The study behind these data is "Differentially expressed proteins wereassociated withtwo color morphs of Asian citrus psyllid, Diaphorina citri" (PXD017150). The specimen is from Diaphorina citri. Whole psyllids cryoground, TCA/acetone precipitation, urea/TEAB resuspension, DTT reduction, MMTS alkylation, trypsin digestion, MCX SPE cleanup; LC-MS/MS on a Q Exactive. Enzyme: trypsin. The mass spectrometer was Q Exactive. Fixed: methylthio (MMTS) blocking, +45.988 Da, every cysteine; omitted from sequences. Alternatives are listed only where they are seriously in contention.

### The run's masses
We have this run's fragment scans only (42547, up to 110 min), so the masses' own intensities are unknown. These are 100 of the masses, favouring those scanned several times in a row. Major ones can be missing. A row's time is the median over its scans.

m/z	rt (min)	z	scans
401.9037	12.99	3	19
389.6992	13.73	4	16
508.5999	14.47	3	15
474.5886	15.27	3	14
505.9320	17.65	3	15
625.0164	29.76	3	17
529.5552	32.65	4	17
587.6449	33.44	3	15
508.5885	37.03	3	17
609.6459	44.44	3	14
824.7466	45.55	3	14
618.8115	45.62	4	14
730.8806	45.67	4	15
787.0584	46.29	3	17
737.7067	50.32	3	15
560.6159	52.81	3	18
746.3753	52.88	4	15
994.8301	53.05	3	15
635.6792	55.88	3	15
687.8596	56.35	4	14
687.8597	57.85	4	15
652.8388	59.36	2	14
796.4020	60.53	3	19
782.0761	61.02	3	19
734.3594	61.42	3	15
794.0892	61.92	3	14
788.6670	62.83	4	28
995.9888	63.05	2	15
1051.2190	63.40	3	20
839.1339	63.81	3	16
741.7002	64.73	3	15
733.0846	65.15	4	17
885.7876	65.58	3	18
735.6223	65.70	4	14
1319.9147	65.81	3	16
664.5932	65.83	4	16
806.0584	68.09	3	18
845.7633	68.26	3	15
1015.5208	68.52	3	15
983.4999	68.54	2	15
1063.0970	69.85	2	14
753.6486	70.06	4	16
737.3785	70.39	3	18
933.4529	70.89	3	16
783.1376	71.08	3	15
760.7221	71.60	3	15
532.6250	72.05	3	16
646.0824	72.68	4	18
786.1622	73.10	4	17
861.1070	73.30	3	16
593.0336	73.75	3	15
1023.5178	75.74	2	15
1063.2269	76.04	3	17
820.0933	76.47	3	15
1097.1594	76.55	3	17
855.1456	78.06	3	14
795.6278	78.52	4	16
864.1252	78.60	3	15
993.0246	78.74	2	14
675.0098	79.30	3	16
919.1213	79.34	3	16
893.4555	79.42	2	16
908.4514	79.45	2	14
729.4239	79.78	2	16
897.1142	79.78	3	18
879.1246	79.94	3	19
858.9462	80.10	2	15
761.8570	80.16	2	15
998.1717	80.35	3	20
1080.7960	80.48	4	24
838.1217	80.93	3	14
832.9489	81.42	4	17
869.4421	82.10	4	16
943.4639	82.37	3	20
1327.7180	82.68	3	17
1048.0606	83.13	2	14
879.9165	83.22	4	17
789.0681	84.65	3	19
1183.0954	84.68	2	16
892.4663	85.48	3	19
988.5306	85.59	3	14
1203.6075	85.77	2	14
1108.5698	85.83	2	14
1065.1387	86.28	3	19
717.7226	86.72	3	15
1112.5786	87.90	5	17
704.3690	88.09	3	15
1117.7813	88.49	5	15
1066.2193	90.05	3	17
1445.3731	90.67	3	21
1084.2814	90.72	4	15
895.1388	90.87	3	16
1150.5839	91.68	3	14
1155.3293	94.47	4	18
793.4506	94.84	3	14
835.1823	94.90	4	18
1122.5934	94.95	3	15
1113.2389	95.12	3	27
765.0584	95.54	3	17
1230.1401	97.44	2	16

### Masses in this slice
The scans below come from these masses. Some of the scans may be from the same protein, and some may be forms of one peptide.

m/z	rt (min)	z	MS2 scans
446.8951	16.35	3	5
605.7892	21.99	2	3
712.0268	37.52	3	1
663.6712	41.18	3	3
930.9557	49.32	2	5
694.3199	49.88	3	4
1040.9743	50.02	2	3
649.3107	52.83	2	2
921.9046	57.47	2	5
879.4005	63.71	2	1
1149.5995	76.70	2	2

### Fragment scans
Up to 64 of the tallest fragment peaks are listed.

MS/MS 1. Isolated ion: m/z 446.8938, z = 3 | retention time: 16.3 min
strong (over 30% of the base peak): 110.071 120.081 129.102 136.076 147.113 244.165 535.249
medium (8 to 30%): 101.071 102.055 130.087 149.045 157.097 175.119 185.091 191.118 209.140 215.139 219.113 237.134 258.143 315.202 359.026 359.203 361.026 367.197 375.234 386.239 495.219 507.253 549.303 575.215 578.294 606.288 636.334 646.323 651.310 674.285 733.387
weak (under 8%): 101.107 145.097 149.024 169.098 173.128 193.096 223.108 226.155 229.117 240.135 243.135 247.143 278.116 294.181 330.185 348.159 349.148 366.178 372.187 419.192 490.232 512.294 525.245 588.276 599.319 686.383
Best hit: KEGGYAPSYAAPK (confidence 0.99)
Interpreted peaks: y1-H2O at 129.102, imm(Y) at 136.076, y2 at 244.165, y1 at 147.113, b5 at 535.249, y7^2 at 367.197, y6 at 636.334, b6 at 606.288, y7 at 733.387, y5 at 549.303, y1-NH3 at 130.087, y3 at 315.202, y4 at 386.239, imm(E) at 102.055, b2 at 258.143, a5 at 507.253, a6 at 578.294, a1 at 101.107, b4 at 372.187, internal YAPS at 419.192, b6-H2O at 588.276, b2-H2O at 240.135, y2-H2O at 226.155, internal PSYAA at 490.232, internal GGYA at 349.148, internal GGY at 278.116

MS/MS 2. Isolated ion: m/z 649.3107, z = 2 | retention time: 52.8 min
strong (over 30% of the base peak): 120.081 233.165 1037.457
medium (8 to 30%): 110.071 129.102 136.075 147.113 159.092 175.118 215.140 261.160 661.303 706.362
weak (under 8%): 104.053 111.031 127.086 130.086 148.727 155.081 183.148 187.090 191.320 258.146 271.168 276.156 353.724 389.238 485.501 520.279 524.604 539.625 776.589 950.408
Best hit: FISDEWMIEK (confidence 0.99)
Interpreted peaks: imm(F) at 120.081, a2 at 233.165, y8 at 1037.457, y1-H2O at 129.102, y1 at 147.113, imm(W) at 159.092, y5 at 706.362, b2 at 261.160, y1-NH3 at 130.086, y4 at 520.279, y2 at 276.156, y3 at 389.238, imm(M) at 104.053, y2-H2O at 258.146

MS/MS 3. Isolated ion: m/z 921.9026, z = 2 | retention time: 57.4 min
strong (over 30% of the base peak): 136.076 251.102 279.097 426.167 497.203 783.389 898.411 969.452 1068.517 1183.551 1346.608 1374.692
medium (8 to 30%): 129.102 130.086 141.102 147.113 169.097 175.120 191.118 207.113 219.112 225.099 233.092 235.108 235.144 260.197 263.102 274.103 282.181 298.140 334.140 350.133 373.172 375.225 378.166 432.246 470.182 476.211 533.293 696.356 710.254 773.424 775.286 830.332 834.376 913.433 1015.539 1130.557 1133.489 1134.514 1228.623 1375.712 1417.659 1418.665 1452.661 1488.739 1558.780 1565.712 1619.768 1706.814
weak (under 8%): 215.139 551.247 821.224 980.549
Best hit: YDFAYDVADSYTGDIK (confidence 0.90)
Interpreted peaks: imm(Y) at 136.076, b2 at 279.097, y9 at 969.452, y11 at 1183.551, y12 at 1346.608, b3 at 426.167, y7 at 783.389, b4 at 497.203, y8 at 898.411, y10 at 1068.517, a2 at 251.102, y2 at 260.197, y5 at 533.293, internal DFA at 334.140, internal AY-CO at 207.113, internal DF at 263.102, y4 at 432.246, internal AY at 235.108, y13 isotope at 1418.665, internal VADS at 373.172, y1 at 147.113, y1-H2O at 129.102, internal FA at 219.112, internal FA-CO at 191.118, y13 at 1417.659, internal AYD at 350.133, y1-NH3 at 130.086, y6 at 696.356, b6 at 775.286, internal YDV at 378.166, internal ADS at 274.103, y3 at 375.225

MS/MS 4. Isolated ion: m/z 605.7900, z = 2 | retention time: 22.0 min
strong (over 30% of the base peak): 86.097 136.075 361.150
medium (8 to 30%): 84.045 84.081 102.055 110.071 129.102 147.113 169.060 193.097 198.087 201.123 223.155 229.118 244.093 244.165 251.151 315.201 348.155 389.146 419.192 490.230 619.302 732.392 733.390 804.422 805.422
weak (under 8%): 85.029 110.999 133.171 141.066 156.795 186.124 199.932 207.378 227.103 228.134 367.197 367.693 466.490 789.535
Against scan 1, the neutral mass is about 128.09 Da lighter. The peaks in common include scan 1's y1, y2, y3, y7 and y7^2. Shifted by that mass: scan 1's b4 to 244.093 (b3 here).
Best hit: EGGYAPSYAAPK (confidence 0.99)
Interpreted peaks: imm(Y) at 136.075, y7 at 733.390, y1-H2O at 129.102, y2 at 244.165, b4-H2O at 389.146, imm(K-NH3) at 84.081, y1 at 147.113, internal PSYAA at 490.230, a1 at 102.055, y6-NH3 at 619.302, y3 at 315.201, imm(E-H2O) at 84.045, b3 at 244.093, y8 isotope at 805.422, internal YAPS at 419.192, y8 at 804.422, b2-H2O at 169.060, internal PSY at 348.155, y7^2 at 367.197

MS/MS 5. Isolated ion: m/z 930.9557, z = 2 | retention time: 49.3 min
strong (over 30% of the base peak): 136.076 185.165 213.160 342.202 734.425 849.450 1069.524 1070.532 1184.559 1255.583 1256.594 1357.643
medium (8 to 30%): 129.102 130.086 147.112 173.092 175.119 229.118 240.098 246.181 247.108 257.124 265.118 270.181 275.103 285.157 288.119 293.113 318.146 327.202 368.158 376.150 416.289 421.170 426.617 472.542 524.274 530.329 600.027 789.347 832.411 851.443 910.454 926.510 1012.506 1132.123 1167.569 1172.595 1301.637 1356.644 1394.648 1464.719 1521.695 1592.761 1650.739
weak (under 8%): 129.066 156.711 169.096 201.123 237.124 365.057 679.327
Best hit: IVEYTADGYN[Deamidated]GFNAVVK (confidence 0.99)
Interpreted peaks: a2 at 185.165, b2 at 213.160, b3 at 342.202, y10 isotope at 1070.532, y8 at 849.450, y10 at 1069.524, y11 at 1184.559, y7 at 734.425, y12 isotope at 1256.594, y13 isotope at 1357.643, y12 at 1255.583, imm(Y) at 136.076, internal YT at 265.118, y13 at 1356.644, y2 at 246.181, y1-H2O at 129.102, y1 at 147.112, internal YT-H2O at 247.108, internal VE at 229.118, y4 at 416.289, y9 at 1012.506, internal AVV at 270.181, internal EY-H2O at 275.103, internal NAV at 285.157, internal EY at 293.113, y5 at 530.329, internal TA at 173.092, internal TAD at 288.119, y1-NH3 at 130.086, y8-NH3 at 832.411, internal YT-CO at 237.124, internal VE-CO at 201.123

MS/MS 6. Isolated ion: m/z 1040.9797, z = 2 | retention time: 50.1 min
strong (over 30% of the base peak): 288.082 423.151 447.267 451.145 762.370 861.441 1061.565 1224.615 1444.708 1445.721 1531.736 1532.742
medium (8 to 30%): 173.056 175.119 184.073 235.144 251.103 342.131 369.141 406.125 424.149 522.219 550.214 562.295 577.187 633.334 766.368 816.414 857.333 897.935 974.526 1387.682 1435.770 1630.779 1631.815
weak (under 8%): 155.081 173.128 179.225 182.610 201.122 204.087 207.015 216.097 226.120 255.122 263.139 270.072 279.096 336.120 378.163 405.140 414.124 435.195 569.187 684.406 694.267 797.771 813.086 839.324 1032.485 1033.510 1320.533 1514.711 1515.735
Best hit: DGDYVSGYYSLVEADGSKR (confidence 0.99)
Interpreted peaks: y14 isotope at 1532.742, b3 at 288.082, y14 at 1531.736, y4 at 447.267, y11 at 1224.615, y10 at 1061.565, b4 at 451.145, y13 isotope at 1445.721, y7 at 762.370, y8 at 861.441, y13 at 1444.708, a4 at 423.151, y1 at 175.119, y6 at 633.334, y14^2 at 766.368, y12 at 1387.682, b5 at 550.214, y9 at 974.526, a5 at 522.219, y5 at 562.295, b2 at 173.056, internal YV-CO at 235.144, b8 at 857.333, internal YS at 251.103, b8-H2O at 839.324, internal GDY at 336.120, internal YV at 263.139, b7 at 694.267, y14-NH3 at 1514.711, internal DY at 279.096, internal DYV at 378.163, b3-H2O at 270.072, internal SL at 201.122, internal SL-CO at 173.128

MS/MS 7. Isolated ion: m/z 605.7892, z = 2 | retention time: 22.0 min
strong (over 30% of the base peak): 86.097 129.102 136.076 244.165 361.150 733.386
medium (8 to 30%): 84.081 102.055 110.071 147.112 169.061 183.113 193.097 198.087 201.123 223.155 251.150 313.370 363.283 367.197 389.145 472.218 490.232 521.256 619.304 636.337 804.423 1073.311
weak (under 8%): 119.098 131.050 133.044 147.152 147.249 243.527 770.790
The same precursor as scan 4 and at about the same time. The peaks in common include that scan's y1, y2, y7, y7^2 and y8.
Best hit: EGGYAPSYAAPK (confidence 0.90)
Interpreted peaks: imm(Y) at 136.076, y7 at 733.386, y2 at 244.165, y1-H2O at 129.102, y7^2 at 367.197, imm(K-NH3) at 84.081, b4-H2O at 389.145, y8 at 804.423, internal PSYAA at 490.232, b2-H2O at 169.061, y1 at 147.112, a1 at 102.055, y6-NH3 at 619.304, y6 at 636.337

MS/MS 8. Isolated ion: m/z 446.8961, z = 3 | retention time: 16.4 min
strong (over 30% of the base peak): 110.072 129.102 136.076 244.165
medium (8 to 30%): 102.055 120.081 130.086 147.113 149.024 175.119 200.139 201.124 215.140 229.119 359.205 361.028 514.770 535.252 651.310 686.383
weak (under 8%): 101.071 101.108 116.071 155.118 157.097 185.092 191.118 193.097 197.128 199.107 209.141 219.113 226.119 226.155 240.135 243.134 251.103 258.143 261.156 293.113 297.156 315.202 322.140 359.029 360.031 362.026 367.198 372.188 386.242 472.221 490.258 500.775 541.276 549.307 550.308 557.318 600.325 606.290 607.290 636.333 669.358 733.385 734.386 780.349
The same precursor as scan 1 and at about the same time. Recurring here: that scan's y1, y2, y3, y4, y5, y6, y7 and y7^2.
Best hit: KEGGYAPSYAAPK (confidence 0.99)
Interpreted peaks: y1-H2O at 129.102, imm(Y) at 136.076, y2 at 244.165, y1 at 147.113, imm(E) at 102.055, b5 at 535.252, y1-NH3 at 130.086, y6 at 636.333, y2-H2O at 226.155, y7^2 at 367.198, b2 at 258.143, b6 at 606.290, b2-H2O at 240.135, b4 at 372.188, b3-H2O at 297.156, y4 at 386.242, y7 at 733.385, internal SYA at 322.140, y3 at 315.202, y5 at 549.307, y11^2 at 541.276, a1 at 101.108

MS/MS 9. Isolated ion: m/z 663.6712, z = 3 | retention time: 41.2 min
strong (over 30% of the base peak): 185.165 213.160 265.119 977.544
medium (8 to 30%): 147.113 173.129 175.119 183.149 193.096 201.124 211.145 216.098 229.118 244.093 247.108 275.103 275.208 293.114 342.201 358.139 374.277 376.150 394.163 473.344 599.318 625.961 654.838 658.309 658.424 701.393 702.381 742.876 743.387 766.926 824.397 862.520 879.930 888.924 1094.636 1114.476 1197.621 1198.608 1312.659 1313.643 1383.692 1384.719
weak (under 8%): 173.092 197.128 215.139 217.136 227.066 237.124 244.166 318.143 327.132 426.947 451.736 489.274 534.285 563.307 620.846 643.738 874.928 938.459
Against scan 5, this peptide measures about 128.09 Da heavier. Recurring here: that scan's b2, b3 and y1. Shifted by that mass: scan 5's y2 to 374.277 (y3 here), y5 to 658.424 (y6 here), y7 to 862.520 (y8 here), y8 to 977.544 (y9 here), y10 to 1197.621 (y11 here).
Best hit: IVEYTADGYN[Deamidated]GFNAVVKK (confidence 0.99)
Interpreted peaks: a2 at 185.165, y9 at 977.544, b2 at 213.160, internal YT at 265.119, y8 at 862.520, internal VE-CO at 201.124, y2 at 275.208, internal ADG at 244.093, y16^2 at 888.924, y1 at 147.113, internal YT-H2O at 247.108, internal EYT-H2O at 376.150, internal VE at 229.118, y15^2 at 824.397, y11 at 1197.621, y14^2 at 742.876, y3 at 374.277, y6 at 658.424, internal EY at 293.114, b3 at 342.201, y4 at 473.344, y13 at 1383.692, internal EY-H2O at 275.103, y11^2 at 599.318, y12 at 1312.659, y16-H2O^2 at 879.930, internal EYT at 394.163, y17^2 at 938.459, y9^2 at 489.274, internal TA at 173.092, internal YT-CO at 237.124

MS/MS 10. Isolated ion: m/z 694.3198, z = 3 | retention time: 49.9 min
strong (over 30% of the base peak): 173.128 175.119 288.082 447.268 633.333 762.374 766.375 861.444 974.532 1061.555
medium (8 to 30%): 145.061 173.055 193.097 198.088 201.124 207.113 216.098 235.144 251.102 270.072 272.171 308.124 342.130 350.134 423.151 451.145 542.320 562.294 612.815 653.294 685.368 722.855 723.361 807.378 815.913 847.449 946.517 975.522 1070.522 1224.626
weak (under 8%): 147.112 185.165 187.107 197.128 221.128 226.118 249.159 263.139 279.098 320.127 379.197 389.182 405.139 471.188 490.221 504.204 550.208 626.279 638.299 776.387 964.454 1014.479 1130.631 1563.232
Same neutral mass as scan 6, at another charge and at about the same time. Shared peaks include scan 6's y5, y6, y7, y8, y9, y10, y11 and y14^2.
Best hit: DGDYVSGYYSLVEADGSKR (confidence 0.99)
Interpreted peaks: b3 at 288.082, y7 at 762.374, y8 at 861.444, y10 at 1061.555, y4 at 447.268, y9 at 974.532, y6 at 633.333, y1 at 175.119, internal SL-CO at 173.128, y14^2 at 766.375, b2 at 173.055, a4 at 423.151, y11 at 1224.626, internal SGY at 308.124, y11^2 at 612.815, internal YS at 251.102, internal YV-CO at 235.144, y15^2 at 815.913, y5 at 562.294, y13^2 isotope at 723.361, internal SL at 201.124, b4 at 451.145, a2 at 145.061, y13^2 at 722.855, b3-H2O at 270.072, internal DY at 279.098, internal SGYY at 471.188, internal YV at 263.139, internal VS at 187.107, b5 at 550.208

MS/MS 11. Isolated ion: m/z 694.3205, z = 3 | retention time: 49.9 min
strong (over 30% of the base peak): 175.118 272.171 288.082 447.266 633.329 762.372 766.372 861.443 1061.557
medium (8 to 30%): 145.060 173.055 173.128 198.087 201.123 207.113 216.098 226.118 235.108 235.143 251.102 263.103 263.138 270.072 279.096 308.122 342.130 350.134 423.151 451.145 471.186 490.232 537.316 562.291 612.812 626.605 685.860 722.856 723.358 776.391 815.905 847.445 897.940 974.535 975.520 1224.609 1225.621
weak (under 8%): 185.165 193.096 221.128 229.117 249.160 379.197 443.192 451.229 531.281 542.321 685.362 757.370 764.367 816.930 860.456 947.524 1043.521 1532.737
The same precursor as scan 10 and at about the same time. Shared peaks include that scan's y7, y8, y10, y11, y11^2, y13^2, y14^2 and y15^2.
Best hit: DGDYVSGYYSLVEADGSKR (confidence 0.99)
Interpreted peaks: b3 at 288.082, y7 at 762.372, y8 at 861.443, y10 at 1061.557, y14^2 at 766.372, y4 at 447.266, y6 at 633.329, y1 at 175.118, b2 at 173.055, internal SGY at 308.122, internal YV-CO at 235.143, internal YS at 251.102, y11 isotope at 1225.621, b4 at 451.145, y11 at 1224.609, y15^2 at 815.905, a4 at 423.151, y11^2 at 612.812, internal SL at 201.123, y5 at 562.291, internal SL-CO at 173.128, a2 at 145.060, b3-H2O at 270.072, y13^2 isotope at 723.358, internal SGYY at 471.186, y13^2 at 722.856, internal DY at 279.096, internal YV at 263.138, y10^2 at 531.281, internal VE at 229.117, y14-H2O^2 at 757.370

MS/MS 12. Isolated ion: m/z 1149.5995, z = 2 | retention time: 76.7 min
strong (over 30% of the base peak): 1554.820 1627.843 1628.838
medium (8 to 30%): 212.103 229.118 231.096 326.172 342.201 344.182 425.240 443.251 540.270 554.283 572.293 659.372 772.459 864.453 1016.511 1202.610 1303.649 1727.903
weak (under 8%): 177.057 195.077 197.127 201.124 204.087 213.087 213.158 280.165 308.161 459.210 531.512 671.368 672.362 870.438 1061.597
Best hit: ETIVEVPNITWEDIGGLEGVK (confidence 0.99)
Interpreted peaks: y15 isotope at 1628.838, y15 at 1627.843, b5 at 572.293, b3-H2O at 326.172, internal VE at 229.118, y12 at 1303.649, b5-H2O at 554.283, b4-H2O at 425.240, b3 at 344.182, y11 at 1202.610, b4 at 443.251, y10 at 1016.511, internal PN at 212.103, b8-H2O at 864.453, y8 at 772.459, b2 at 231.096, y7 at 659.372, internal IVE at 342.201, b2-H2O at 213.087, b6 at 671.368, internal VP at 197.127, internal IV at 213.158, internal VE-CO at 201.124

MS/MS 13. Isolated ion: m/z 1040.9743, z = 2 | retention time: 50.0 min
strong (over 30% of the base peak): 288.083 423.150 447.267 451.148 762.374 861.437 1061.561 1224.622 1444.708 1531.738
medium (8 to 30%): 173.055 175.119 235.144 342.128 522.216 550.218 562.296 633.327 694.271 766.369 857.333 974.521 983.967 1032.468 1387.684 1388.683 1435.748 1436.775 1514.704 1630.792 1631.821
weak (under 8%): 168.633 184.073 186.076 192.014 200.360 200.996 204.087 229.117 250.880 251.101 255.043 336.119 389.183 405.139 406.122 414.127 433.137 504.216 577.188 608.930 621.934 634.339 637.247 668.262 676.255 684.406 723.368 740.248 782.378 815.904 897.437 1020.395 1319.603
The same neutral mass as scan 10, in a different charge state and at about the same time. The peaks in common include that scan's y6, y7, y8, y9, y10, y11, y14^2 and y15^2.
Best hit: DGDYVSGYYSLVEADGSKR (confidence 0.99)
Interpreted peaks: y14 at 1531.738, b3 at 288.083, y11 at 1224.622, y4 at 447.267, y10 at 1061.561, y13 at 1444.708, b4 at 451.148, y8 at 861.437, a4 at 423.150, y7 at 762.374, y6 at 633.327, y1 at 175.119, b5 at 550.218, y14^2 at 766.369, b8 at 857.333, y9 at 974.521, y12 isotope at 1388.683, a5 at 522.216, precursor-NH3^2 at 1032.468, b2 at 173.055, y15 at 1630.792, y12 at 1387.684, y5 at 562.296, y14-NH3 at 1514.704, b7 at 694.271, internal GDY at 336.119, b6 at 637.247, y15^2 at 815.904, internal YS at 251.101, b9 at 1020.395, y16^2 at 897.437, b7-H2O at 676.255, b4-H2O at 433.137, internal VE at 229.117

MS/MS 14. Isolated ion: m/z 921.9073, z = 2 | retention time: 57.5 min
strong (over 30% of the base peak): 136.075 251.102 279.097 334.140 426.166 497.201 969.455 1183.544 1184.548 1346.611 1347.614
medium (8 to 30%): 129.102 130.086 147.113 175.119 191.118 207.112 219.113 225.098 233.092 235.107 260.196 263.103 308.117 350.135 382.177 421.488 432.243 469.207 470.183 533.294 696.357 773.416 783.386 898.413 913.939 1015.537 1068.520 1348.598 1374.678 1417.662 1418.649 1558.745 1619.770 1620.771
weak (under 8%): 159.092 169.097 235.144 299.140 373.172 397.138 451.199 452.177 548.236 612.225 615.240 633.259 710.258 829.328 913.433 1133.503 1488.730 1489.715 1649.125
The same precursor as scan 3 and at about the same time. The peaks in common include scan 3's y6, y7, y8, y9, y10, y11, y12 and y13.
Best hit: YDFAYDVADSYTGDIK (confidence 0.99)
Interpreted peaks: imm(Y) at 136.075, b2 at 279.097, y9 at 969.455, b3 at 426.166, y11 isotope at 1184.548, y12 isotope at 1347.614, y11 at 1183.544, y12 at 1346.611, internal DFA at 334.140, b4 at 497.201, a2 at 251.102, y7 at 783.386, y10 at 1068.520, y8 at 898.413, y5 at 533.294, y2 at 260.196, y1 at 147.113, y13 at 1417.662, internal AY at 235.107, y4 at 432.243, y1-H2O at 129.102, internal FA at 219.113, internal FA-CO at 191.118, internal DF at 263.103, internal AYD at 350.135, y6 at 696.357, internal AY-CO at 207.112, a4 at 469.207, y1-NH3 at 130.086, internal FAY at 382.177, internal VADS at 373.172

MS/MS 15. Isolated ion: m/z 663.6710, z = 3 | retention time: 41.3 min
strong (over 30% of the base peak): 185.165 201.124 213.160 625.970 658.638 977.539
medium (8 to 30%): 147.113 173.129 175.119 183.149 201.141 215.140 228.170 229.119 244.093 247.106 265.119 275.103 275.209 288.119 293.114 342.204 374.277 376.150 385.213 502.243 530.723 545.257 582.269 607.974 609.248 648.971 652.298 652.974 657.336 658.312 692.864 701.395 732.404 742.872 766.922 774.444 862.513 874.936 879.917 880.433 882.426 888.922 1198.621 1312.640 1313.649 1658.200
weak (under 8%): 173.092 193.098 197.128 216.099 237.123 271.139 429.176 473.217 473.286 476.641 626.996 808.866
Same precursor as scan 9 and at about the same time. The peaks in common include that scan's y1, y2, y3, y8, y9, y12, y14^2 and y16^2.
Best hit: IVEYTADGYN[Deamidated]GFNAVVKK (confidence 0.99)
Interpreted peaks: a2 at 185.165, y9 at 977.539, b2 at 213.160, y8 at 862.513, y2 at 275.209, y1 at 147.113, y3 at 374.277, y16^2 at 888.922, internal ADG at 244.093, y16-H2O^2 at 879.917, y12 isotope at 1313.649, y14^2 at 742.872, internal TAD at 288.119, y12 at 1312.640, b3 at 342.204

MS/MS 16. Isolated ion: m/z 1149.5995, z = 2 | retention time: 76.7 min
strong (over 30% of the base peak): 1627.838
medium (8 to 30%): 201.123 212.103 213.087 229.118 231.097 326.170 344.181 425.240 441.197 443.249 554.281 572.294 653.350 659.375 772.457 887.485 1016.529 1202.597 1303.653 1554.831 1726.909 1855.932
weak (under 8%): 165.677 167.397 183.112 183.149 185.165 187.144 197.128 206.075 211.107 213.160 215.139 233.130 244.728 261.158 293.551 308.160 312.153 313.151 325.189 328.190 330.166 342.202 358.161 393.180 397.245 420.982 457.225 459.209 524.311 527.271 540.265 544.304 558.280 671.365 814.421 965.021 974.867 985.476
The same precursor as scan 12 and at about the same time. Recurring here: scan 12's b5, b6, y7, y8, y10, y11, y12 and y15.
Best hit: ETIVEVPNITWEDIGGLEGVK (confidence 0.99)
Interpreted peaks: y15 at 1627.838, b3-H2O at 326.170, b5-H2O at 554.281, b5 at 572.294, b4-H2O at 425.240, b4 at 443.249, y12 at 1303.653, y7 at 659.375, y8 at 772.457, b2-H2O at 213.087, internal VE at 229.118, y9 at 887.485, y11 at 1202.597, y10 at 1016.529, b3 at 344.181, b6-H2O at 653.350, y16 at 1726.909, internal PN at 212.103, internal VE-CO at 201.123, y17 at 1855.932, b2 at 231.097, y15^2 at 814.421, internal IVE at 342.202, internal EDI at 358.161, b6 at 671.365, internal TI at 215.139, internal IV at 213.160, internal PNI at 325.189, internal VEV at 328.190, internal IV-CO at 185.165, internal VP at 197.128, internal VE-H2O at 211.107, internal TI-CO at 187.144

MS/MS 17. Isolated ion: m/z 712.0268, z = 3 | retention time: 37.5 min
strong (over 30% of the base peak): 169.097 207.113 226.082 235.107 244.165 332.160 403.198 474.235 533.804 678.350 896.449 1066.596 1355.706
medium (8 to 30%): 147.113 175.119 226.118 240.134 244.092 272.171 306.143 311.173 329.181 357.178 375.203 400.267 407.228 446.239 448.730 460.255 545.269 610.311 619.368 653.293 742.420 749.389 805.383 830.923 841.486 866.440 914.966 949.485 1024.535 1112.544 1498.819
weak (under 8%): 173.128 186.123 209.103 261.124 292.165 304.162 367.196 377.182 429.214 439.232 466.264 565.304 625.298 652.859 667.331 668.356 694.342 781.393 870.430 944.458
Best hit: YAAPAYAAPAYKPAYSAYPK (confidence 0.99)
Interpreted peaks: b2 at 235.107, a2 at 207.113, y2 at 244.165, y12 at 1355.706, internal AP at 169.097, internal PAY at 332.160, y8 at 896.449, b4 at 403.198, y12^2 at 678.350, b5 at 474.235, y15^2 at 830.923, b3 at 306.143, y17^3 at 610.311, internal AAP at 240.134, y16^2 at 866.440, a5 at 446.239, y14^2 at 749.389, y17^2 at 914.966, internal AAPA at 311.173, a4 at 375.203, y4-H2O at 460.255, y9 at 1024.535, y8^2 at 448.730, internal PAYSAY at 653.293, y3 at 407.228, y1 at 147.113, y5 at 565.304, y7-H2O at 781.393, internal AYAA at 377.182, internal YK at 292.165, internal YP at 261.124

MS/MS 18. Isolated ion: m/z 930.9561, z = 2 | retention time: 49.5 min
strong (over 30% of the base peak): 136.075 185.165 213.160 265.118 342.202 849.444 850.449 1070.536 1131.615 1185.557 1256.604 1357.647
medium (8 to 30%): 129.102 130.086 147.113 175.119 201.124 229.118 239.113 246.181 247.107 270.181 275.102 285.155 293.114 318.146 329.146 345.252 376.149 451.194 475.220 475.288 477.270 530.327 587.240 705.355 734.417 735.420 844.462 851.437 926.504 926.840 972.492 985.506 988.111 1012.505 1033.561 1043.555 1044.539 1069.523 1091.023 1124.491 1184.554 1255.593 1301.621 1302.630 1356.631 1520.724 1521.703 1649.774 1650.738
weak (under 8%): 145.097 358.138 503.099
The same precursor as scan 5 and at about the same time. Shared peaks include that scan's y5, y7, y8, y9, y10, y11, y12 and y13.
Best hit: IVEYTADGYN[Deamidated]GFNAVVK (confidence 0.99)
Interpreted peaks: b2 at 213.160, a2 at 185.165, b3 at 342.202, y8 at 849.444, imm(Y) at 136.075, y11 at 1184.554, y7 at 734.417, y9 at 1012.505, y10 at 1069.523, y1-H2O at 129.102, y2 at 246.181, y1 at 147.113, y12 at 1255.593, internal AVV at 270.181, internal NAV at 285.155, y13 at 1356.631, y5 at 530.327, y3 at 345.252, y1-NH3 at 130.086

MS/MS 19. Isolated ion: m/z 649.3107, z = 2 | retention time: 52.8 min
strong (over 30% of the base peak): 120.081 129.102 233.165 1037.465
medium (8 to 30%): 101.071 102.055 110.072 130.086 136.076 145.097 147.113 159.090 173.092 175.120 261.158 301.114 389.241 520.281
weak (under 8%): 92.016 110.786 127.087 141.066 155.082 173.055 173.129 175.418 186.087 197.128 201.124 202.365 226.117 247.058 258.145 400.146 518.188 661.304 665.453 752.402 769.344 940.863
Same precursor as scan 2 and at about the same time. The peaks in common include scan 2's b2, y1, y3, y4 and y8.
Best hit: FISDEWMIEK (confidence 0.90)
Interpreted peaks: imm(F) at 120.081, a2 at 233.165, y1-H2O at 129.102, y8 at 1037.465, y1 at 147.113, b2 at 261.158, y1-NH3 at 130.086, imm(E) at 102.055, imm(W) at 159.090, y4 at 520.281, y3 at 389.241, internal SDEW at 518.188, y2-H2O at 258.145, internal IS-CO at 173.129, internal IS at 201.124

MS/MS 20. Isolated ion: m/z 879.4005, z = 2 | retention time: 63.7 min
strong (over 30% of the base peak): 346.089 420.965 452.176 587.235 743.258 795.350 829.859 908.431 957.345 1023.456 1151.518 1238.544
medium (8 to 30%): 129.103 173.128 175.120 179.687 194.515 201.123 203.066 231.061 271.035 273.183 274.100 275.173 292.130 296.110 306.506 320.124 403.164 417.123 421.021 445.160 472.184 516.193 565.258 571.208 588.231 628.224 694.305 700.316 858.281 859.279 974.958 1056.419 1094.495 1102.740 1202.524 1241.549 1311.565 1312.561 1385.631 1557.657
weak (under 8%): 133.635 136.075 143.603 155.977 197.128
Best hit: VTN[Deamidated]GFSGADLTEICQR (confidence 0.90)
Interpreted peaks: y11 at 1238.544, y10 at 1151.518, y8 at 1023.456, y3 at 452.176, y7 at 908.431, y6 at 795.350, y15^2 at 829.859, y4 at 565.258, y14 at 1557.657, y9 at 1094.495, y12 at 1385.631, y5 at 694.305, b2 at 201.123, internal GFS at 292.130, a2 at 173.128, internal N[Deamidated]GF at 320.124, y1 at 175.120

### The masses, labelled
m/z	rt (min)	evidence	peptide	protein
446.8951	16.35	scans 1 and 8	KEGGYAPSYAAPK	Cuticle protein 7-like (A0A1S3CYX2)
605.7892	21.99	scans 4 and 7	EGGYAPSYAAPK	Cuticle protein 7-like (A0A1S3CYX2)
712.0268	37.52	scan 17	YAAPAYAAPAYKPAYSAYPK	Cuticle protein 7-like (A0A1S3CYX2)
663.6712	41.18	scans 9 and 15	IVEYTADGYN[Deamidated]GFNAVVKK	Cuticle protein 7-like (A0A1S3CYX2)
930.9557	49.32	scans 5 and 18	IVEYTADGYN[Deamidated]GFNAVVK	Cuticle protein 7-like (A0A1S3CYX2)
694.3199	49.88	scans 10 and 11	DGDYVSGYYSLVEADGSKR	Cuticle protein 7-like (A0A1S3CYX2)
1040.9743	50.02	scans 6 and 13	DGDYVSGYYSLVEADGSKR	Cuticle protein 7-like (A0A1S3CYX2)
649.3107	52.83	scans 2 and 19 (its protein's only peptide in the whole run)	FISDEWMIEK	cystathionine beta-synthase (A0A1S4EFP8) (rests on one peptide)
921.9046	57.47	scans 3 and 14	YDFAYDVADSYTGDIK	Cuticle protein 7-like (A0A1S3CYX2)
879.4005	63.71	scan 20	VTN[Deamidated]GFSGADLTEICQR	Transitional endoplasmic reticulum ATPase TER94-like (A0A3Q0JCU7)
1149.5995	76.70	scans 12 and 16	ETIVEVPNITWEDIGGLEGVK	Transitional endoplasmic reticulum ATPase TER94-like (A0A3Q0JCU7)

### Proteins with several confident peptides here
- Scans 1, 3, 4, 5, 6, 7, 8, 9, 10, 11, 13, 14, 15, 17 and 18: 7 peptides of Cuticle protein 7-like (LOC103507855, A0A1S3CYX2). These scans cover residues 48-63 and 70-138 of its 139 residues.
- Scans 12, 16 and 20: 2 peptides of Transitional endoplasmic reticulum ATPase TER94-like (LOC103518733, A0A3Q0JCU7). These scans cover residues 156-176 and 230-245 of its 367 residues.